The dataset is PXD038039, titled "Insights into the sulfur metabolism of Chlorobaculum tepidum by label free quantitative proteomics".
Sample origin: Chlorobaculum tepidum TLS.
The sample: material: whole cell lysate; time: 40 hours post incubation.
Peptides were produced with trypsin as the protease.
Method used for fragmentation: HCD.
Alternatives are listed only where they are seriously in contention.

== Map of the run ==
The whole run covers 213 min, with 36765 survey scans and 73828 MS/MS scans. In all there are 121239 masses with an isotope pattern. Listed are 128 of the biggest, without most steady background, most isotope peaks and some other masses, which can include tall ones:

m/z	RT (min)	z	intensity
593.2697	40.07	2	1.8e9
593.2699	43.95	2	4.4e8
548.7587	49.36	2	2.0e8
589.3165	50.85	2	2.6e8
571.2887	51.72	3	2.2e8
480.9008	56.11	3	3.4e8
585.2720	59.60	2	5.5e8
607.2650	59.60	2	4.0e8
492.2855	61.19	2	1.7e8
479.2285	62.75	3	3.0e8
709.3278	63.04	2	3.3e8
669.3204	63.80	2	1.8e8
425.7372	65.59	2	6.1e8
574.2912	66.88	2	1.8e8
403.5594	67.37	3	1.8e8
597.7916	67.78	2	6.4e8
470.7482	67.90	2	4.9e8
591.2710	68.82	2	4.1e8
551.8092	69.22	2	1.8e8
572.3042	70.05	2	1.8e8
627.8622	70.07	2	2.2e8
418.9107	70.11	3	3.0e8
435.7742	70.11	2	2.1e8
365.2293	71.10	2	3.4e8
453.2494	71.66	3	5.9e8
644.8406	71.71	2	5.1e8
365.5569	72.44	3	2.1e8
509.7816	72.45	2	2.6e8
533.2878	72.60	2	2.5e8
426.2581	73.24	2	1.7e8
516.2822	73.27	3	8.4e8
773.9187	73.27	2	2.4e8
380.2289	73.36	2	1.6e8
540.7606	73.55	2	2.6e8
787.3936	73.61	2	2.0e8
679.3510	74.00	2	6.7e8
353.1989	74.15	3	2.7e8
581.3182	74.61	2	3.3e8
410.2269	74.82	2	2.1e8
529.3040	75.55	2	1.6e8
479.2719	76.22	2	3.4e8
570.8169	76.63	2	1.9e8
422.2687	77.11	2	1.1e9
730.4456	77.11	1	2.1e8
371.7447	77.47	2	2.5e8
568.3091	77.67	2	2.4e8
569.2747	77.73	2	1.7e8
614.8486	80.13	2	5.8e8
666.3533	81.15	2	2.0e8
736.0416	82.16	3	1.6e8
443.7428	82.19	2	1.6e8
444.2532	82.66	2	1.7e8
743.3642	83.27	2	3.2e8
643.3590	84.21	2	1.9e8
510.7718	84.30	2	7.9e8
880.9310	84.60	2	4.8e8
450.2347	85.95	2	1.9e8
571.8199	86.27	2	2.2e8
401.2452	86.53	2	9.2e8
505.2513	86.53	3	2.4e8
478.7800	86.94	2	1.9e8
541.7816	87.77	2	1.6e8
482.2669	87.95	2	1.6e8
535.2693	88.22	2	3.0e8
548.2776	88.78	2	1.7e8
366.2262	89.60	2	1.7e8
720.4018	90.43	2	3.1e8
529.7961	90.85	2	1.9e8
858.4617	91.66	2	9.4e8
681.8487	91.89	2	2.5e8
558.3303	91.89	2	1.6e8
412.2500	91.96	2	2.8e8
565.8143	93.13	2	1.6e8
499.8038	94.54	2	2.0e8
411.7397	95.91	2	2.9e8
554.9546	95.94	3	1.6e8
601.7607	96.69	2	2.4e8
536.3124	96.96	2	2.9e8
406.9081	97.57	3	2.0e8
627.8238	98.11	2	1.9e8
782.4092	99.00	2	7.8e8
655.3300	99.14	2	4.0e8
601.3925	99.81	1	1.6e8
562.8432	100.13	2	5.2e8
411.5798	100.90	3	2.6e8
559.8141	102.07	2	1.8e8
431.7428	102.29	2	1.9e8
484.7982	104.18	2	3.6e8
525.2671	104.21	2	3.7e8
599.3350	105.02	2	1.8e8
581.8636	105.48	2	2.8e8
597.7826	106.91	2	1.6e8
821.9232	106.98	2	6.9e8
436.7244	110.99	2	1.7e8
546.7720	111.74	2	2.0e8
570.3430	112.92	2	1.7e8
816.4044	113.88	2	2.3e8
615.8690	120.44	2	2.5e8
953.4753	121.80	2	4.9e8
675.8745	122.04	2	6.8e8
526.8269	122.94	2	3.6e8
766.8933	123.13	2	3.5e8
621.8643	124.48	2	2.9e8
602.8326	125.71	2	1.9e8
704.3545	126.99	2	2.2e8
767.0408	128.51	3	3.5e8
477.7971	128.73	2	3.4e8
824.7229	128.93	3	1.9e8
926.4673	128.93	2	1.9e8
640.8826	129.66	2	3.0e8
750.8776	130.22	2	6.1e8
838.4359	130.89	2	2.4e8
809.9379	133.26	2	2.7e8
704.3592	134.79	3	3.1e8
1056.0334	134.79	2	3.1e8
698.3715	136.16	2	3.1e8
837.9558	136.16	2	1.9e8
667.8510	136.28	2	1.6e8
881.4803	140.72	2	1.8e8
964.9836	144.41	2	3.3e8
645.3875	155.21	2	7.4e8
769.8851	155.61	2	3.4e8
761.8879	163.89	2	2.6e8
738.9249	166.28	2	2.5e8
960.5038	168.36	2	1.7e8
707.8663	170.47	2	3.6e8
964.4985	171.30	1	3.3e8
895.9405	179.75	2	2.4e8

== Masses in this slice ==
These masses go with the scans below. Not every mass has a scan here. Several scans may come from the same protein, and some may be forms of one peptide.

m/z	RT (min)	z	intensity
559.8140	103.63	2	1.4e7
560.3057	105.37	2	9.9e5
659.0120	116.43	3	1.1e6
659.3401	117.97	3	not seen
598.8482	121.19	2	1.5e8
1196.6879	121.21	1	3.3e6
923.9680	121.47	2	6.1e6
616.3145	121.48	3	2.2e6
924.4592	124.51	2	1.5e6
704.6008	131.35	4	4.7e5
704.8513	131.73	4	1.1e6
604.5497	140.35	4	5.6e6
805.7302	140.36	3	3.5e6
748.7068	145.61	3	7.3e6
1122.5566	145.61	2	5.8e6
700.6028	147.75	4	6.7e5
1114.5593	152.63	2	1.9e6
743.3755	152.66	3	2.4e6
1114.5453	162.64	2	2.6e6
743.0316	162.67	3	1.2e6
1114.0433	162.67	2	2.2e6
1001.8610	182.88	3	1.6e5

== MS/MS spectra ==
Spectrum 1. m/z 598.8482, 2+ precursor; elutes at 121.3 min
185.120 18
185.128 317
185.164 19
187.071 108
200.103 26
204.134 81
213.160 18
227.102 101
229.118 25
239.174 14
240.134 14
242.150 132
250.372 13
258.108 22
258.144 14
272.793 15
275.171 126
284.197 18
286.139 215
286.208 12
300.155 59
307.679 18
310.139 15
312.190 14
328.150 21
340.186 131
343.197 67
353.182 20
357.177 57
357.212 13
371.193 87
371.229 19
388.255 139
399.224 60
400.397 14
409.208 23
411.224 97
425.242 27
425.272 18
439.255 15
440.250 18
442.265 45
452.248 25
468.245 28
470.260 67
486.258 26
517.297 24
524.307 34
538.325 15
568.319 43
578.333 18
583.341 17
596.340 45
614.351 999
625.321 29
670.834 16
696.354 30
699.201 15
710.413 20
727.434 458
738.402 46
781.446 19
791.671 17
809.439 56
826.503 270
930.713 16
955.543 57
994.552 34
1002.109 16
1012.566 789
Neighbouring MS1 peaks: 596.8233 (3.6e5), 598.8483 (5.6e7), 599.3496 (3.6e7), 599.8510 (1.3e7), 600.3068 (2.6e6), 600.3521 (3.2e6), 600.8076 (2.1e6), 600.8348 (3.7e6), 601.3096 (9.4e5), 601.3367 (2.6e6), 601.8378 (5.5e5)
Matched peaks:
b2: 185.128
internal-VL-CO: 185.164
internal-GE: 187.071
y2: 204.134
internal-VL: 213.160
internal-PE: 227.102
internal-EV: 229.118
b3: 242.150
y3-NH3: 258.144
y3: 275.171
internal-GEV: 286.139
internal-IGE: 300.155
y6^2: 307.679
internal-LPE: 340.186
a4: 343.197
b4-H2O: 353.182
b4: 371.193
y4-NH3: 371.229
y4: 388.255
internal-IGEV: 399.224
internal-PELA: 411.224
internal-EVLP: 439.255
a5: 442.265
b5-H2O: 452.248
internal-PELAG: 468.245
b5: 470.260
y5: 517.297
b6: 583.341
y6-H2O: 596.340
y6: 614.351
y7-NH3: 710.413
y7: 727.434
a8: 781.446
b8: 809.439
y8: 826.503
y9: 955.543
y10-H2O: 994.552
y10: 1012.566
Best match: AIGEVLPELAGK (99%)
From: Glyceraldehyde-3-phosphate dehydrogenase (gapA, Q8KCE2)

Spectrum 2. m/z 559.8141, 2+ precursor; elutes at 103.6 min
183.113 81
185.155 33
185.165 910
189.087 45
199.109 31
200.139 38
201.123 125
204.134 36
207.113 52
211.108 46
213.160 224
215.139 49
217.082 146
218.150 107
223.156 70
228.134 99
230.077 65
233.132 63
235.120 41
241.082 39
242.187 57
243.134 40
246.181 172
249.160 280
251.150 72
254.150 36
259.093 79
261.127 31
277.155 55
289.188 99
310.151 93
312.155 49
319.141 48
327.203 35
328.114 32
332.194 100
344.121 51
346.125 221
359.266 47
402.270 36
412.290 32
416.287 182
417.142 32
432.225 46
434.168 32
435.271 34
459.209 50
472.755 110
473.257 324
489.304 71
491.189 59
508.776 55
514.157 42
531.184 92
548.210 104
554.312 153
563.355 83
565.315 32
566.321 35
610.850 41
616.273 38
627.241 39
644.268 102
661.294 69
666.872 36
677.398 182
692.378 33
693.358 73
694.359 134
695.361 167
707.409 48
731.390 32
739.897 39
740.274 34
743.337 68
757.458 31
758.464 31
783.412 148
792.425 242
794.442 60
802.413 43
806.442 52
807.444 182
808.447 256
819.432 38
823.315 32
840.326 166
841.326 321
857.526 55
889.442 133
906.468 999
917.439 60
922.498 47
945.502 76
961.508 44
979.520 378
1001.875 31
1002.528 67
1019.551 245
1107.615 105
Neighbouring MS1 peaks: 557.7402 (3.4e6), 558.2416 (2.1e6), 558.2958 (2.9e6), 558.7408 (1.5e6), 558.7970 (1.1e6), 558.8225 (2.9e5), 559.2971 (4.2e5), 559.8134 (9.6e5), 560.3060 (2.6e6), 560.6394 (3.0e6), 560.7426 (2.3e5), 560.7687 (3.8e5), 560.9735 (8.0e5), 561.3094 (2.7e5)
Matched peaks:
a2: 185.165
b2: 213.160
y2: 246.181
internal-NFG: 319.141
b3: 327.203
internal-NDN: 344.121
y3: 359.266
y4: 416.287
internal-NFGI: 432.225
internal-DNFG: 434.168
internal-NDNF: 491.189
y5: 563.355
y6: 677.398
b7-NH3: 743.337
y7: 792.425
y8-NH3: 889.442
y8: 906.468
y9-NH3: 1002.528
y9: 1019.551
Best match: VLNDNFGIVK (99%)
From: Glyceraldehyde-3-phosphate dehydrogenase (gapA, Q8KCE2)
Probable co-eluting peptide: ISEELKGGASFASLAAK, charge 3, m/z 560.31; its peaks: b2 201.123, y2 218.150, y3 289.188, y4 402.270, b4 459.209, y5 489.304, y7 707.409, y8 794.442, y10 922.498, y11 979.520, y12 1107.615

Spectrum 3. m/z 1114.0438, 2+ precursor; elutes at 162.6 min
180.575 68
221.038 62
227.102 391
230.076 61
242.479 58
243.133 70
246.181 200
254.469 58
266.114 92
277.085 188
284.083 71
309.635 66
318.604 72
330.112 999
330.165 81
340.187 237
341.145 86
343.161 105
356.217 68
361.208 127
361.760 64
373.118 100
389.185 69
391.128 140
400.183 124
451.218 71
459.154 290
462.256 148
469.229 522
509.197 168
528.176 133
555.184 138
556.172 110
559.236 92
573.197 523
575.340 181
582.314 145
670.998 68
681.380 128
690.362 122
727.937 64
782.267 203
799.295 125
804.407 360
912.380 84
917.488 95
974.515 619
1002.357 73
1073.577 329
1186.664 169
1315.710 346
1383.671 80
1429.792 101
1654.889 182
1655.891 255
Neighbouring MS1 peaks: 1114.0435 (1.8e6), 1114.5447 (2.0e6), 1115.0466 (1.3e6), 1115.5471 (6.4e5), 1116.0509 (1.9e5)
Matched peaks:
internal-PE: 227.102
internal-ND: 230.076
internal-EI: 243.133
y2: 246.181
b3-CH4SO: 266.114
internal-M[+15.9949]E: 277.085
b3: 330.112
internal-DLT: 330.165
internal-PEI: 340.187
internal-ENP: 341.145
internal-IND: 343.161
internal-IEI: 356.217
y3: 361.208
internal-M[+15.9949]EN-H2O: 373.118
internal-M[+15.9949]EN: 391.128
internal-GIND: 400.183
b4: 459.154
y4: 462.256
internal-PEIE: 469.229
b5-CH4SO: 509.197
b5-H2O: 555.184
b5-NH3: 556.172
b5: 573.197
y5: 575.340
internal-PEIEI: 582.314
internal-PEIEIV: 681.380
y6: 690.362
b7-NH3: 782.267
b7: 799.295
y7: 804.407
b8: 912.380
y8: 917.488
y9: 974.515
y10: 1073.577
y11: 1186.664
y12: 1315.710
y15: 1654.889
y15 13C: 1655.891
Best match: [-17.0265]-QAM[+15.9949]ENPEIEIVGINDLTDVK (99%)
From: Glyceraldehyde-3-phosphate dehydrogenase (gapA, Q8KCE2)

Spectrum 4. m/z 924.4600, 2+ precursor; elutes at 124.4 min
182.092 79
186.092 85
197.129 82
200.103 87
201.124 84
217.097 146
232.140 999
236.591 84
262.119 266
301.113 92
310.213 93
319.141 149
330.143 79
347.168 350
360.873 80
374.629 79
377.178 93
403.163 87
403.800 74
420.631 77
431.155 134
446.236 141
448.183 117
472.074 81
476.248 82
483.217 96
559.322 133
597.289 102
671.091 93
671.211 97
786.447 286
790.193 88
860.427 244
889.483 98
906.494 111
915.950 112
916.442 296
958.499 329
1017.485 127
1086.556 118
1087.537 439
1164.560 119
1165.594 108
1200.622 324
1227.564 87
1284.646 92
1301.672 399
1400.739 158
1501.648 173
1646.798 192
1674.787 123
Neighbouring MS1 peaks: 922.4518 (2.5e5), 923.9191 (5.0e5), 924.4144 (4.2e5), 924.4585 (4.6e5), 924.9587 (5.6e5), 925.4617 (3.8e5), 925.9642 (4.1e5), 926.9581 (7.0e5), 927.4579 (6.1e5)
Matched peaks:
internal-VT: 201.124
y2: 232.140
b2: 262.119
internal-NGE: 301.113
b3: 319.141
y3-NH3: 330.143
y3: 347.168
b4-NH3: 431.155
y4: 446.236
b4: 448.183
y5: 559.322
y7: 786.447
precursor-NH3^2: 915.950
y9: 958.499
y10: 1087.537
y11: 1200.622
y12-NH3: 1284.646
y12: 1301.672
y13: 1400.739
Best match: FNGEVTIEGDNLIVN[+0.9840]GR (99%)
From: Glyceraldehyde-3-phosphate dehydrogenase (gapA, Q8KCE2)

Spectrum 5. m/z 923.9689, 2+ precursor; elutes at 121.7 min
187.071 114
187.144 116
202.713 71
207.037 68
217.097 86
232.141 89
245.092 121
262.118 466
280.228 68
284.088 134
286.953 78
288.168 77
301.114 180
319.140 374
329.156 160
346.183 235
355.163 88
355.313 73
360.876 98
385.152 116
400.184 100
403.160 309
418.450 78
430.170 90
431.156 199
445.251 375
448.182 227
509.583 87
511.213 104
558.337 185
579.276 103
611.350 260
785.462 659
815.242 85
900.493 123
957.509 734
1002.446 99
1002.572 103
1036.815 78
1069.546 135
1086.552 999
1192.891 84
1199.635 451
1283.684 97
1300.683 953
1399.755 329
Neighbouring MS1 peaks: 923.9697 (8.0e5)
Relative to scan 4, this peptide measures about 0.98 Da lighter. The peaks in common include scan 4's b2, b3, b4 and y2. Moved by the same mass: that scan's y3 to 346.183, y4 to 445.251, y5 to 558.337, y7 to 785.462, y9 to 957.509.
Matched peaks:
internal-GE: 187.071
y2: 232.141
b2-NH3: 245.092
b2: 262.118
internal-NGE: 301.114
b3: 319.140
y3-NH3: 329.156
y3: 346.183
internal-NGEV: 400.184
b4-H2O: 430.170
b4-NH3: 431.156
y4: 445.251
b4: 448.182
y5: 558.337
y7: 785.462
y8: 900.493
y9: 957.509
y10: 1086.552
y11: 1199.635
y12: 1300.683
y13: 1399.755
Best match: FNGEVTIEGDNLIVNGR (99%)
From: Glyceraldehyde-3-phosphate dehydrogenase (gapA, Q8KCE2)

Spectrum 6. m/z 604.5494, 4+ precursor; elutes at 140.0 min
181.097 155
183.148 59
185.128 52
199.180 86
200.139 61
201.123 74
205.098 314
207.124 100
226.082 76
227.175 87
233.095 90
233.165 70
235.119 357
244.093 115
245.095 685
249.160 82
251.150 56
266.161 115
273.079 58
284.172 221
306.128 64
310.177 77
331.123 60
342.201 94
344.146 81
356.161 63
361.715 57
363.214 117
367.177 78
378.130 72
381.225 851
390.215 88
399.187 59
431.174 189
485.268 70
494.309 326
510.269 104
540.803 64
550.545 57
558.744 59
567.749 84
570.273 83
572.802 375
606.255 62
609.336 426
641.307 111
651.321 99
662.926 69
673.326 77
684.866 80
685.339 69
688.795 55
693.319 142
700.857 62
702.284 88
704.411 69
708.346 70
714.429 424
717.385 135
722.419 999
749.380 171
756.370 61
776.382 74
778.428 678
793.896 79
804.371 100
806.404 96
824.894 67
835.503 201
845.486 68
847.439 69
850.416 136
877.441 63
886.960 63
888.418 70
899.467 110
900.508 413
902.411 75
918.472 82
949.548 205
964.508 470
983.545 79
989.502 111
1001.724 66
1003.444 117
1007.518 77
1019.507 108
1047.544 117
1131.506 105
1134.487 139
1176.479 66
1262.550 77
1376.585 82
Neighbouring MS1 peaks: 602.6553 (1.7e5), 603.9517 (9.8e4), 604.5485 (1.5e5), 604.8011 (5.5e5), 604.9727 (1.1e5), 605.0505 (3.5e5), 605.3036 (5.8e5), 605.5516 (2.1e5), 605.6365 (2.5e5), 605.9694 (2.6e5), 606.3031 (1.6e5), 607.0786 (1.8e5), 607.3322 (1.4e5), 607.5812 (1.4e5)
Matched peaks:
b2: 205.098
y2-H2O: 266.161
y2: 284.172
internal-TND: 331.123
internal-ILD: 342.201
y6^2: 361.715
y3-H2O: 363.214
y3: 381.225
y4: 494.309
y5: 609.336
y6-H2O: 704.411
y6: 722.419
y7: 835.503
y8: 949.548
Best match: GFMTTVHAYTNDQNILDLPHK (90%)
From: Glyceraldehyde-3-phosphate dehydrogenase (gapA, Q8KCE2)

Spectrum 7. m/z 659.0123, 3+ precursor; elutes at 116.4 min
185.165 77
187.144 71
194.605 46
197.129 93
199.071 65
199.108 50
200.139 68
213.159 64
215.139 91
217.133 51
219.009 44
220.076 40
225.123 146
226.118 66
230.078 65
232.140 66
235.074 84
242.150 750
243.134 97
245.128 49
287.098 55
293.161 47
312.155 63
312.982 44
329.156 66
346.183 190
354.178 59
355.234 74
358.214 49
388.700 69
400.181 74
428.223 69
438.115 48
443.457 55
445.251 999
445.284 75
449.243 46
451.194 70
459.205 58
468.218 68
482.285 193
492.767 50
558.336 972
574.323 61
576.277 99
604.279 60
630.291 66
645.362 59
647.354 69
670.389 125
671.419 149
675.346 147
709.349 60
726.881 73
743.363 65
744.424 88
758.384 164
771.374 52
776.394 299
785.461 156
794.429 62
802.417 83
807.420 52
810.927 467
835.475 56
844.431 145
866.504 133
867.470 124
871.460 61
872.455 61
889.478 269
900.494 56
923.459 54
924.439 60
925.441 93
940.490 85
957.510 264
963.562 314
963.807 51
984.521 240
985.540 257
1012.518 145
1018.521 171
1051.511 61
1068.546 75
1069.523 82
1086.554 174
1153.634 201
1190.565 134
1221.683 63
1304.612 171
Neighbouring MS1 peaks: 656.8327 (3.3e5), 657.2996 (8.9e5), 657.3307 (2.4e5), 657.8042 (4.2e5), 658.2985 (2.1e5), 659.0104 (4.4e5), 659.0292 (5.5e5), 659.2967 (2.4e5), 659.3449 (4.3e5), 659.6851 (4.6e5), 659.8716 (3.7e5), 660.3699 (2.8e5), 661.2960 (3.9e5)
Compared with scan 5, this peptide measures about 128.09 Da heavier. The peaks in common include that scan's y2, y3, y4, y5, y7, y8, y9 and y10. Shifted by that mass: that scan's b4 to 576.277 (b5 here).
Matched peaks:
internal-IV-CO: 185.165
internal-TI-CO: 187.144
internal-TI-H2O: 197.129
internal-IV: 213.159
internal-TI: 215.139
internal-IE-H2O: 225.123
internal-DN: 230.078
y2: 232.140
internal-IE: 243.134
internal-GDN: 287.098
y3-NH3: 329.156
y3: 346.183
b7^2: 388.700
internal-NGEV: 400.181
y4-NH3: 428.223
y4: 445.251
y5: 558.336
b5: 576.277
a6: 647.354
y6: 671.419
b6: 675.346
b13^2: 709.349
b7-H2O: 758.384
b7: 776.394
y7: 785.461
b8-H2O: 871.460
b16^2: 872.455
b8: 889.478
y8: 900.494
y9-NH3: 940.490
y9: 957.510
b9: 1018.521
y10-H2O: 1068.546
y10-NH3: 1069.523
y10: 1086.554
b11: 1190.565
b12: 1304.612
Best match: KFNGEVTIEGDNLIVNGR (99%)
From: Glyceraldehyde-3-phosphate dehydrogenase (gapA, Q8KCE2)

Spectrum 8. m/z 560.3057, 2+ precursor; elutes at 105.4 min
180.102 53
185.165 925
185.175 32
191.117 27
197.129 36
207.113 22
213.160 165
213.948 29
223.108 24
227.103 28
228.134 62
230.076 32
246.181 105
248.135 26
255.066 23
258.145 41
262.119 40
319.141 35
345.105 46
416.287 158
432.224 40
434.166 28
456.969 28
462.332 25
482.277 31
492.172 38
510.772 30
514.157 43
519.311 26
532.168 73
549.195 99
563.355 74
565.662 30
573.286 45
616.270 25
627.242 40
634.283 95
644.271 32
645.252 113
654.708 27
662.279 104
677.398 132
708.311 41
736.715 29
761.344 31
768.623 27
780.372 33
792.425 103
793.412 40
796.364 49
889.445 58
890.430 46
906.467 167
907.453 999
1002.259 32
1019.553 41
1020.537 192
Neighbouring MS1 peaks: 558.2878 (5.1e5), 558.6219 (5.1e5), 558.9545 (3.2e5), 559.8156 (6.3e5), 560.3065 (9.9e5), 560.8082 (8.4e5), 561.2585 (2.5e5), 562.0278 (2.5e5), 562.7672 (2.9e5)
Against scan 2, this peptide measures about 0.98 Da heavier. Recurring here: scan 2's b2, y2, y4, y5, y6 and y7. Shifted by that mass: that scan's y8 to 907.453, y9 to 1020.537.
Matched peaks:
a2: 185.165
b2: 213.160
internal-DN: 230.076
y2: 246.181
internal-NF: 262.119
internal-NFG: 319.141
internal-N[+0.9840]DN: 345.105
y4: 416.287
internal-NFGI: 432.224
internal-DNFG: 434.166
internal-N[+0.9840]DNF: 492.172
y9^2: 510.772
y5: 563.355
y6: 677.398
b7: 761.344
y7: 792.425
y8-H2O: 889.445
y8-NH3: 890.430
y8: 907.453
y9: 1020.537
Best match: VLN[+0.9840]DNFGIVK (95%)
From: Glyceraldehyde-3-phosphate dehydrogenase (gapA, Q8KCE2)

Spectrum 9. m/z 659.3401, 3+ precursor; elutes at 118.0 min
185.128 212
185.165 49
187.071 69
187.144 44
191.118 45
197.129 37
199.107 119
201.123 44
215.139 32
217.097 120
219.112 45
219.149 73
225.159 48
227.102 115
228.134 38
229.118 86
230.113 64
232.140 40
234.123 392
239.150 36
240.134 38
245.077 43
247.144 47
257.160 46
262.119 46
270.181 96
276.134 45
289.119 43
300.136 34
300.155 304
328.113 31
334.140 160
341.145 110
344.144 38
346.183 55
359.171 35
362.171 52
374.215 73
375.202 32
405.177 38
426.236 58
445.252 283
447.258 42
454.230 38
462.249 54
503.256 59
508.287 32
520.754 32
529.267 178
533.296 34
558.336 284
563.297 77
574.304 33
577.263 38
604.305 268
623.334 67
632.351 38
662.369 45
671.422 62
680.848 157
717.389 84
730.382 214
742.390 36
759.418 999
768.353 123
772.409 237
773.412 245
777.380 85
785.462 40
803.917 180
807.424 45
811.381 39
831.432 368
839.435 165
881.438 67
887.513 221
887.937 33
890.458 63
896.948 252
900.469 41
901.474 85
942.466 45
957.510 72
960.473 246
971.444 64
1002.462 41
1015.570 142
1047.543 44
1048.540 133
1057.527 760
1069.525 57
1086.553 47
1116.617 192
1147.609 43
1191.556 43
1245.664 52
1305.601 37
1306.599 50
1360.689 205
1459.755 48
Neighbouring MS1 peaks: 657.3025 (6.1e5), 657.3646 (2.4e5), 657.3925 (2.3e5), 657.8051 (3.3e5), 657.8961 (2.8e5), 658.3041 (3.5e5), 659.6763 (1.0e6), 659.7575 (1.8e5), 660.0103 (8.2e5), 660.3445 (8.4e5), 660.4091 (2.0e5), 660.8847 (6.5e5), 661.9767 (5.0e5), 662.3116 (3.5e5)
Against scan 7, this peptide measures about 0.98 Da heavier. The peaks in common include scan 7's y2, y3, y4, y5, y6, y7, y9 and y10. Shifted by that mass: scan 7's b5 to 577.263, b7 to 777.380, b8 to 890.458, b11 to 1191.556, b12 to 1305.601.
Matched peaks:
y2: 232.140
y3: 346.183
y4: 445.252
y5: 558.336
b5: 577.263
y6: 671.422
b7: 777.380
y7: 785.462
b8: 890.458
y9: 957.510
y10-NH3: 1069.525
y10: 1086.553
b11: 1191.556
b12: 1305.601
b12 13C: 1306.599
Best match: KFN[+0.9840]GEVTIEGDNLIVNGR (80%); else anything else (20%)
From: Glyceraldehyde-3-phosphate dehydrogenase (gapA, Q8KCE2), if the peptide is right

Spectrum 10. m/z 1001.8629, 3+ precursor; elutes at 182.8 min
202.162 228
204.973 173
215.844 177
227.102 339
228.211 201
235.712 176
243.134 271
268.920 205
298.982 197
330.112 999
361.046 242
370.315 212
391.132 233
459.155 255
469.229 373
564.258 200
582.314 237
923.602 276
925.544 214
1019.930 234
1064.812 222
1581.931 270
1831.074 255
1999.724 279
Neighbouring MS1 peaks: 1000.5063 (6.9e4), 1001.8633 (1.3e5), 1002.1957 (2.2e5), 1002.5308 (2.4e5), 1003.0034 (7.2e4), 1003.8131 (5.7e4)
Matched peaks:
b3: 330.112
b4: 459.155
internal-PEIE: 469.229
internal-PEIEI: 582.314
y8: 923.602
y17^2: 925.544
Best match: [-17.0265]-QAM[+15.9949]ENPEIEIVGINDLTDVKTLAHLLK (60%); else anything else (40%)
From: Glyceraldehyde-3-phosphate dehydrogenase (gapA, Q8KCE2), if the peptide is right

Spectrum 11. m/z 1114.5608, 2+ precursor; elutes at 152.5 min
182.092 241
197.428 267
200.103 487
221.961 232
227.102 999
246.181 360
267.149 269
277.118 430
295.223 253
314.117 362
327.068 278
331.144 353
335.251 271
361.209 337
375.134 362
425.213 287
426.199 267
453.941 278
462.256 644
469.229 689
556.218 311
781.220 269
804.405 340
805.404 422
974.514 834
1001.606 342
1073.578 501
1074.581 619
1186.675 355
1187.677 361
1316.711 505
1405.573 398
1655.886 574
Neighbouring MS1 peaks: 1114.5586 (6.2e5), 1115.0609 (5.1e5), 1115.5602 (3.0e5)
Against scan 3, the neutral mass is about 1.03 Da heavier. The peaks in common include that scan's y2, y3, y4, y7, y9, y10 and y11. Shifted by that mass: that scan's b3 to 331.144.
Matched peaks:
b2-H2O: 182.092
b2: 200.103
y2: 246.181
b3-NH3: 314.117
b3: 331.144
y3: 361.209
internal-MEN: 375.134
y4: 462.256
internal-PEIE: 469.229
b5-H2O: 556.218
y7: 804.405
y9: 974.514
y10: 1073.578
y10 13C: 1074.581
y11: 1186.675
y11 13C: 1187.677
Best match: QAMENPEIEIVGINDLTDVK (90%)
From: Glyceraldehyde-3-phosphate dehydrogenase (gapA, Q8KCE2)

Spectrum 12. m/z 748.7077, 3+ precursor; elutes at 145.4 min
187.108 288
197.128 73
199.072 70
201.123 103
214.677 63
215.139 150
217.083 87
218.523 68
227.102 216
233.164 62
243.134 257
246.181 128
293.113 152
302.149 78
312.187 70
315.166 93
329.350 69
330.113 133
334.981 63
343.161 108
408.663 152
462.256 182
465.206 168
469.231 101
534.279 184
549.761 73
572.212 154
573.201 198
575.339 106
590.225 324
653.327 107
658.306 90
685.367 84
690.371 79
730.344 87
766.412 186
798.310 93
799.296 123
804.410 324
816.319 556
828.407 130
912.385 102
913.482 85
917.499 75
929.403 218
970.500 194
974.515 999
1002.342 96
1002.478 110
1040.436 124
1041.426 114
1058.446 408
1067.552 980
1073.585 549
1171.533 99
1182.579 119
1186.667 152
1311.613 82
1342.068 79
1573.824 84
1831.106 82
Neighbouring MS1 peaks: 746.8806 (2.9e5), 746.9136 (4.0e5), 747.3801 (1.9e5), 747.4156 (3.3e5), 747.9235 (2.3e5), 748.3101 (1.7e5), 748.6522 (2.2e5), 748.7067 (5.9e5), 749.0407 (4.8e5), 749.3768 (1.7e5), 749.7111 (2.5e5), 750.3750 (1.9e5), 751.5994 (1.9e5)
Compared with scan 11, the neutral mass is about 15.99 Da heavier. Recurring here: that scan's y2, y4, y7, y9, y10 and y11.
Matched peaks:
internal-LT-H2O: 197.128
internal-TD-H2O: 199.072
internal-LT: 215.139
internal-TD: 217.083
internal-PE: 227.102
internal-EI: 243.134
y2: 246.181
b3-NH3: 330.113
internal-IND: 343.161
y4: 462.256
internal-PEIE: 469.231
b5-H2O: 572.212
b5-NH3: 573.201
y5: 575.339
b5: 590.225
y6: 690.371
b7-H2O: 798.310
b7-NH3: 799.296
y7: 804.410
b7: 816.319
b8-NH3: 912.385
y8: 917.499
b8: 929.403
y9: 974.515
b9-H2O: 1040.436
b9-NH3: 1041.426
b9: 1058.446
y10: 1073.585
b10: 1171.533
y11: 1186.667
Best match: QAM[+15.9949]ENPEIEIVGINDLTDVK (99%)
From: Glyceraldehyde-3-phosphate dehydrogenase (gapA, Q8KCE2)

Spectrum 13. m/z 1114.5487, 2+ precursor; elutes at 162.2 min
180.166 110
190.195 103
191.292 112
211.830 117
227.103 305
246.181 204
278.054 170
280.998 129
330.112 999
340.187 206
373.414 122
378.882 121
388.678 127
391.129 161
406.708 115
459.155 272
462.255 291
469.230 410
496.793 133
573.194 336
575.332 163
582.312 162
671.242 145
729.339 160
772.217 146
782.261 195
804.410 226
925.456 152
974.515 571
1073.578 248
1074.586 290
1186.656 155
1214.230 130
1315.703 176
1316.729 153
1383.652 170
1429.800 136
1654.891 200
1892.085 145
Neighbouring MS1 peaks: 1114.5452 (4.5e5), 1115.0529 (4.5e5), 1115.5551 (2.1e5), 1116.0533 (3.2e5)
Same precursor as scan 11, but 10 min later. The peaks in common include scan 11's y2, y4, y7, y9, y10 and y11.
Matched peaks:
y2: 246.181
internal-PEI: 340.187
y4: 462.255
internal-PEIE: 469.230
y5: 575.332
internal-PEIEI: 582.312
y7: 804.410
y9: 974.515
y10: 1073.578
y10 13C: 1074.586
y11: 1186.656
y12: 1315.703
y15: 1654.891
Best match: QAMENPEIEIVGINDLTDVK (90%)
From: Glyceraldehyde-3-phosphate dehydrogenase (gapA, Q8KCE2)

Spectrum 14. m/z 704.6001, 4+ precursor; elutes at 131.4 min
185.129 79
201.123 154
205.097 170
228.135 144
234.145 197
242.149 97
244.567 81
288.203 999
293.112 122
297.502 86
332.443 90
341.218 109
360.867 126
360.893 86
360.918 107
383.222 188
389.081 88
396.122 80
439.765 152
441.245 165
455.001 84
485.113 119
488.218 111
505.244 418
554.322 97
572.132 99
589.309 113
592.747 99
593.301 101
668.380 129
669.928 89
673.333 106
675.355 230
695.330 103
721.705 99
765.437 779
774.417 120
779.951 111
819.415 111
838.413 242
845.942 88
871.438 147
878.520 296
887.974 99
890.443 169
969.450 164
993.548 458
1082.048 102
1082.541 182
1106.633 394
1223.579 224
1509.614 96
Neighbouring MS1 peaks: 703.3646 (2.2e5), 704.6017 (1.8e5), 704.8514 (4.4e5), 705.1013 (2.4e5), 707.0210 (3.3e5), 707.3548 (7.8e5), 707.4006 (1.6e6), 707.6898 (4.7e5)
Matched peaks:
internal-TV: 201.123
b2: 205.097
internal-NI: 228.135
y2: 288.203
internal-NIL: 341.218
y6^2: 383.222
y7^2: 439.765
y5: 668.380
y18^3: 721.705
y6: 765.437
y14^2: 845.942
y7: 878.520
y8: 993.548
y18^2: 1082.048
y18^2 13C: 1082.541
y9: 1106.633
Best match: GFM[+15.9949]TTVHAYTNDQNILDLPHKDLR (90%)
From: Glyceraldehyde-3-phosphate dehydrogenase (gapA, Q8KCE2)

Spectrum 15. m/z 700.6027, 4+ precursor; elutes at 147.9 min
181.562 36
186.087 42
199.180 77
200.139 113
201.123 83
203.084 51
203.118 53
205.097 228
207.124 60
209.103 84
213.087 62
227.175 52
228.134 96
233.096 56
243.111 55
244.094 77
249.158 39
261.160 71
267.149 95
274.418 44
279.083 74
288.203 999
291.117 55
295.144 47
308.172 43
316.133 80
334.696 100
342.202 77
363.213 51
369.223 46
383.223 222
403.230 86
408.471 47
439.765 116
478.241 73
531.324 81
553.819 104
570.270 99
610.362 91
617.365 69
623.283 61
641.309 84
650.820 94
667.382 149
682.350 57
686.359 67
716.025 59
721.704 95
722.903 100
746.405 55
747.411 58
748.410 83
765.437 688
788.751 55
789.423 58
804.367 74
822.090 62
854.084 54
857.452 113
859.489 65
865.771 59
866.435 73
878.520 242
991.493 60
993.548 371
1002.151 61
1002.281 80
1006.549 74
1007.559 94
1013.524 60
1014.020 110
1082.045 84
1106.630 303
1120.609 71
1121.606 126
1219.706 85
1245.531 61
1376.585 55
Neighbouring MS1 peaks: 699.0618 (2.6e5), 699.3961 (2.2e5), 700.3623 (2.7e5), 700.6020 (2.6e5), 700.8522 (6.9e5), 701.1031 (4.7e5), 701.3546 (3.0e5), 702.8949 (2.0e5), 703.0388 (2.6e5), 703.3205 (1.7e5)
Relative to scan 14, this peptide measures about 15.99 Da lighter. Shared peaks include scan 14's y6, y6^2, y7, y7^2, y8, y9, y18^2 and y18^3.
Matched peaks:
internal-IL-CO: 199.180
internal-NI-CO: 200.139
internal-TV: 201.123
b2: 205.097
internal-HA: 209.103
internal-IL: 227.175
internal-NI: 228.134
internal-MT: 233.096
internal-QN: 243.111
internal-DQ: 244.094
y2: 288.203
internal-VHA: 308.172
y5^2: 334.696
internal-ILD: 342.202
internal-PHK: 363.213
y6^2: 383.223
y3: 403.230
y7^2: 439.765
internal-PHKD: 478.241
y4: 531.324
y9^2: 553.819
y10^2: 610.362
y11^2: 667.382
y18^3: 721.704
y12-NH3^2: 722.903
y6-NH3: 748.410
y6: 765.437
y21^3: 822.090
y22^3: 865.771
y7: 878.520
y8: 993.548
y17^2: 1013.524
y17^2 13C: 1014.020
y18^2: 1082.045
y9: 1106.630
y10: 1219.706
Best match: GFMTTVHAYTNDQNILDLPHKDLR (99%)
From: Glyceraldehyde-3-phosphate dehydrogenase (gapA, Q8KCE2)

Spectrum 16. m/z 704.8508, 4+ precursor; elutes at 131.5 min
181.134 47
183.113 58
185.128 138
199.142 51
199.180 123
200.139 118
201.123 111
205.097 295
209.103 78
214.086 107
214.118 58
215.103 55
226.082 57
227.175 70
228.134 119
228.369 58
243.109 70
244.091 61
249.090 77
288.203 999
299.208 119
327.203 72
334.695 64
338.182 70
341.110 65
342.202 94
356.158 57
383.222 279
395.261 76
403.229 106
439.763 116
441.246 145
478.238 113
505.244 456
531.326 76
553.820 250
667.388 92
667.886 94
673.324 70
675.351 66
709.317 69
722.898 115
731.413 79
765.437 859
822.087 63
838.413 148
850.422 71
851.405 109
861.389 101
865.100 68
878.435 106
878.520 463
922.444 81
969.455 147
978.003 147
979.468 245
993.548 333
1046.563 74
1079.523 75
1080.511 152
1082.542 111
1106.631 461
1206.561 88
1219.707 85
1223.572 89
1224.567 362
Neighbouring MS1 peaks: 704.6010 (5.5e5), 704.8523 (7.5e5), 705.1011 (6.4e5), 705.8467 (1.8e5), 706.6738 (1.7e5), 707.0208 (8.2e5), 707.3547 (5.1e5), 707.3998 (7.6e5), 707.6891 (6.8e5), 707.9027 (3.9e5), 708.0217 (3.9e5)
Matched peaks:
internal-TV-H2O: 183.113
internal-IL-CO: 199.180
internal-NI-CO: 200.139
internal-TV: 201.123
b2: 205.097
internal-HA: 209.103
internal-IL: 227.175
internal-NI: 228.134
internal-QN: 243.109
internal-DQ: 244.091
internal-M[+15.9949]T: 249.090
y2: 288.203
y5^2: 334.695
internal-TVH: 338.182
internal-ILD: 342.202
y6^2: 383.222
y3: 403.229
y7^2: 439.763
internal-PHKD: 478.238
y4: 531.326
y9^2: 553.820
y11^2: 667.388
y11^2 13C: 667.886
y12-NH3^2: 722.898
y12^2: 731.413
y6: 765.437
y21^3: 822.087
b8: 861.389
y7: 878.520
y16^2: 978.003
y8: 993.548
y9: 1106.631
y10: 1219.707
Best match: GFM[+15.9949]TTVHAYTNDQNILDLPHKDLR as its M+1 isotope (95%)
From: Glyceraldehyde-3-phosphate dehydrogenase (gapA, Q8KCE2)

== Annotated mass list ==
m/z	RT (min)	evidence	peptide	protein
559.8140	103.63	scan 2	VLNDNFGIVK	gapA
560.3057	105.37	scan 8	VLN[+0.9840]DNFGIVK	gapA
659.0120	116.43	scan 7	KFNGEVTIEGDNLIVNGR	gapA
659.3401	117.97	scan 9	KFN[+0.9840]GEVTIEGDNLIVNGR (uncertain)	gapA, if the peptide is right
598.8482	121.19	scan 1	AIGEVLPELAGK	gapA
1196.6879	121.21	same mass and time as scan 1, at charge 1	AIGEVLPELAGK	gapA
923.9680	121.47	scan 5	FNGEVTIEGDNLIVNGR	gapA
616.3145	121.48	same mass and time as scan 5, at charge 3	FNGEVTIEGDNLIVNGR	gapA
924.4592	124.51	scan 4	FNGEVTIEGDNLIVN[+0.9840]GR	gapA
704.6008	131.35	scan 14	GFM[+15.9949]TTVHAYTNDQNILDLPHKDLR	gapA
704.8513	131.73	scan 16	GFM[+15.9949]TTVHAYTNDQNILDLPHKDLR as its M+1 isotope	gapA
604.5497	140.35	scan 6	GFMTTVHAYTNDQNILDLPHK	gapA
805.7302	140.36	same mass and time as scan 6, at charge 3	GFMTTVHAYTNDQNILDLPHK	gapA
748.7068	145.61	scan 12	QAM[+15.9949]ENPEIEIVGINDLTDVK	gapA
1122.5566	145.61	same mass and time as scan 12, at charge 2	QAM[+15.9949]ENPEIEIVGINDLTDVK	gapA
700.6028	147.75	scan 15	GFMTTVHAYTNDQNILDLPHKDLR	gapA
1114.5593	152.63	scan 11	QAMENPEIEIVGINDLTDVK	gapA
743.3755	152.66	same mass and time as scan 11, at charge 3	QAMENPEIEIVGINDLTDVK	gapA
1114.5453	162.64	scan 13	QAMENPEIEIVGINDLTDVK	gapA
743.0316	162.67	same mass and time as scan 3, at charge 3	[-17.0265]-QAM[+15.9949]ENPEIEIVGINDLTDVK	gapA
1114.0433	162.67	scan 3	[-17.0265]-QAM[+15.9949]ENPEIEIVGINDLTDVK	gapA
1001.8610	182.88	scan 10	[-17.0265]-QAM[+15.9949]ENPEIEIVGINDLTDVKTLAHLLK (uncertain)	gapA, if the peptide is right

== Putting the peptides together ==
- Scans 1, 2, 3, 4, 5, 6, 7, 8, 11, 12, 13, 14, 15 and 16: 7 peptides of Glyceraldehyde-3-phosphate dehydrogenase (gapA, Q8KCE2). These scans cover residues 21-40, 54-71, 164-197 and 216-227 of its 334 residues. Scans 9 and 10 may belong here too.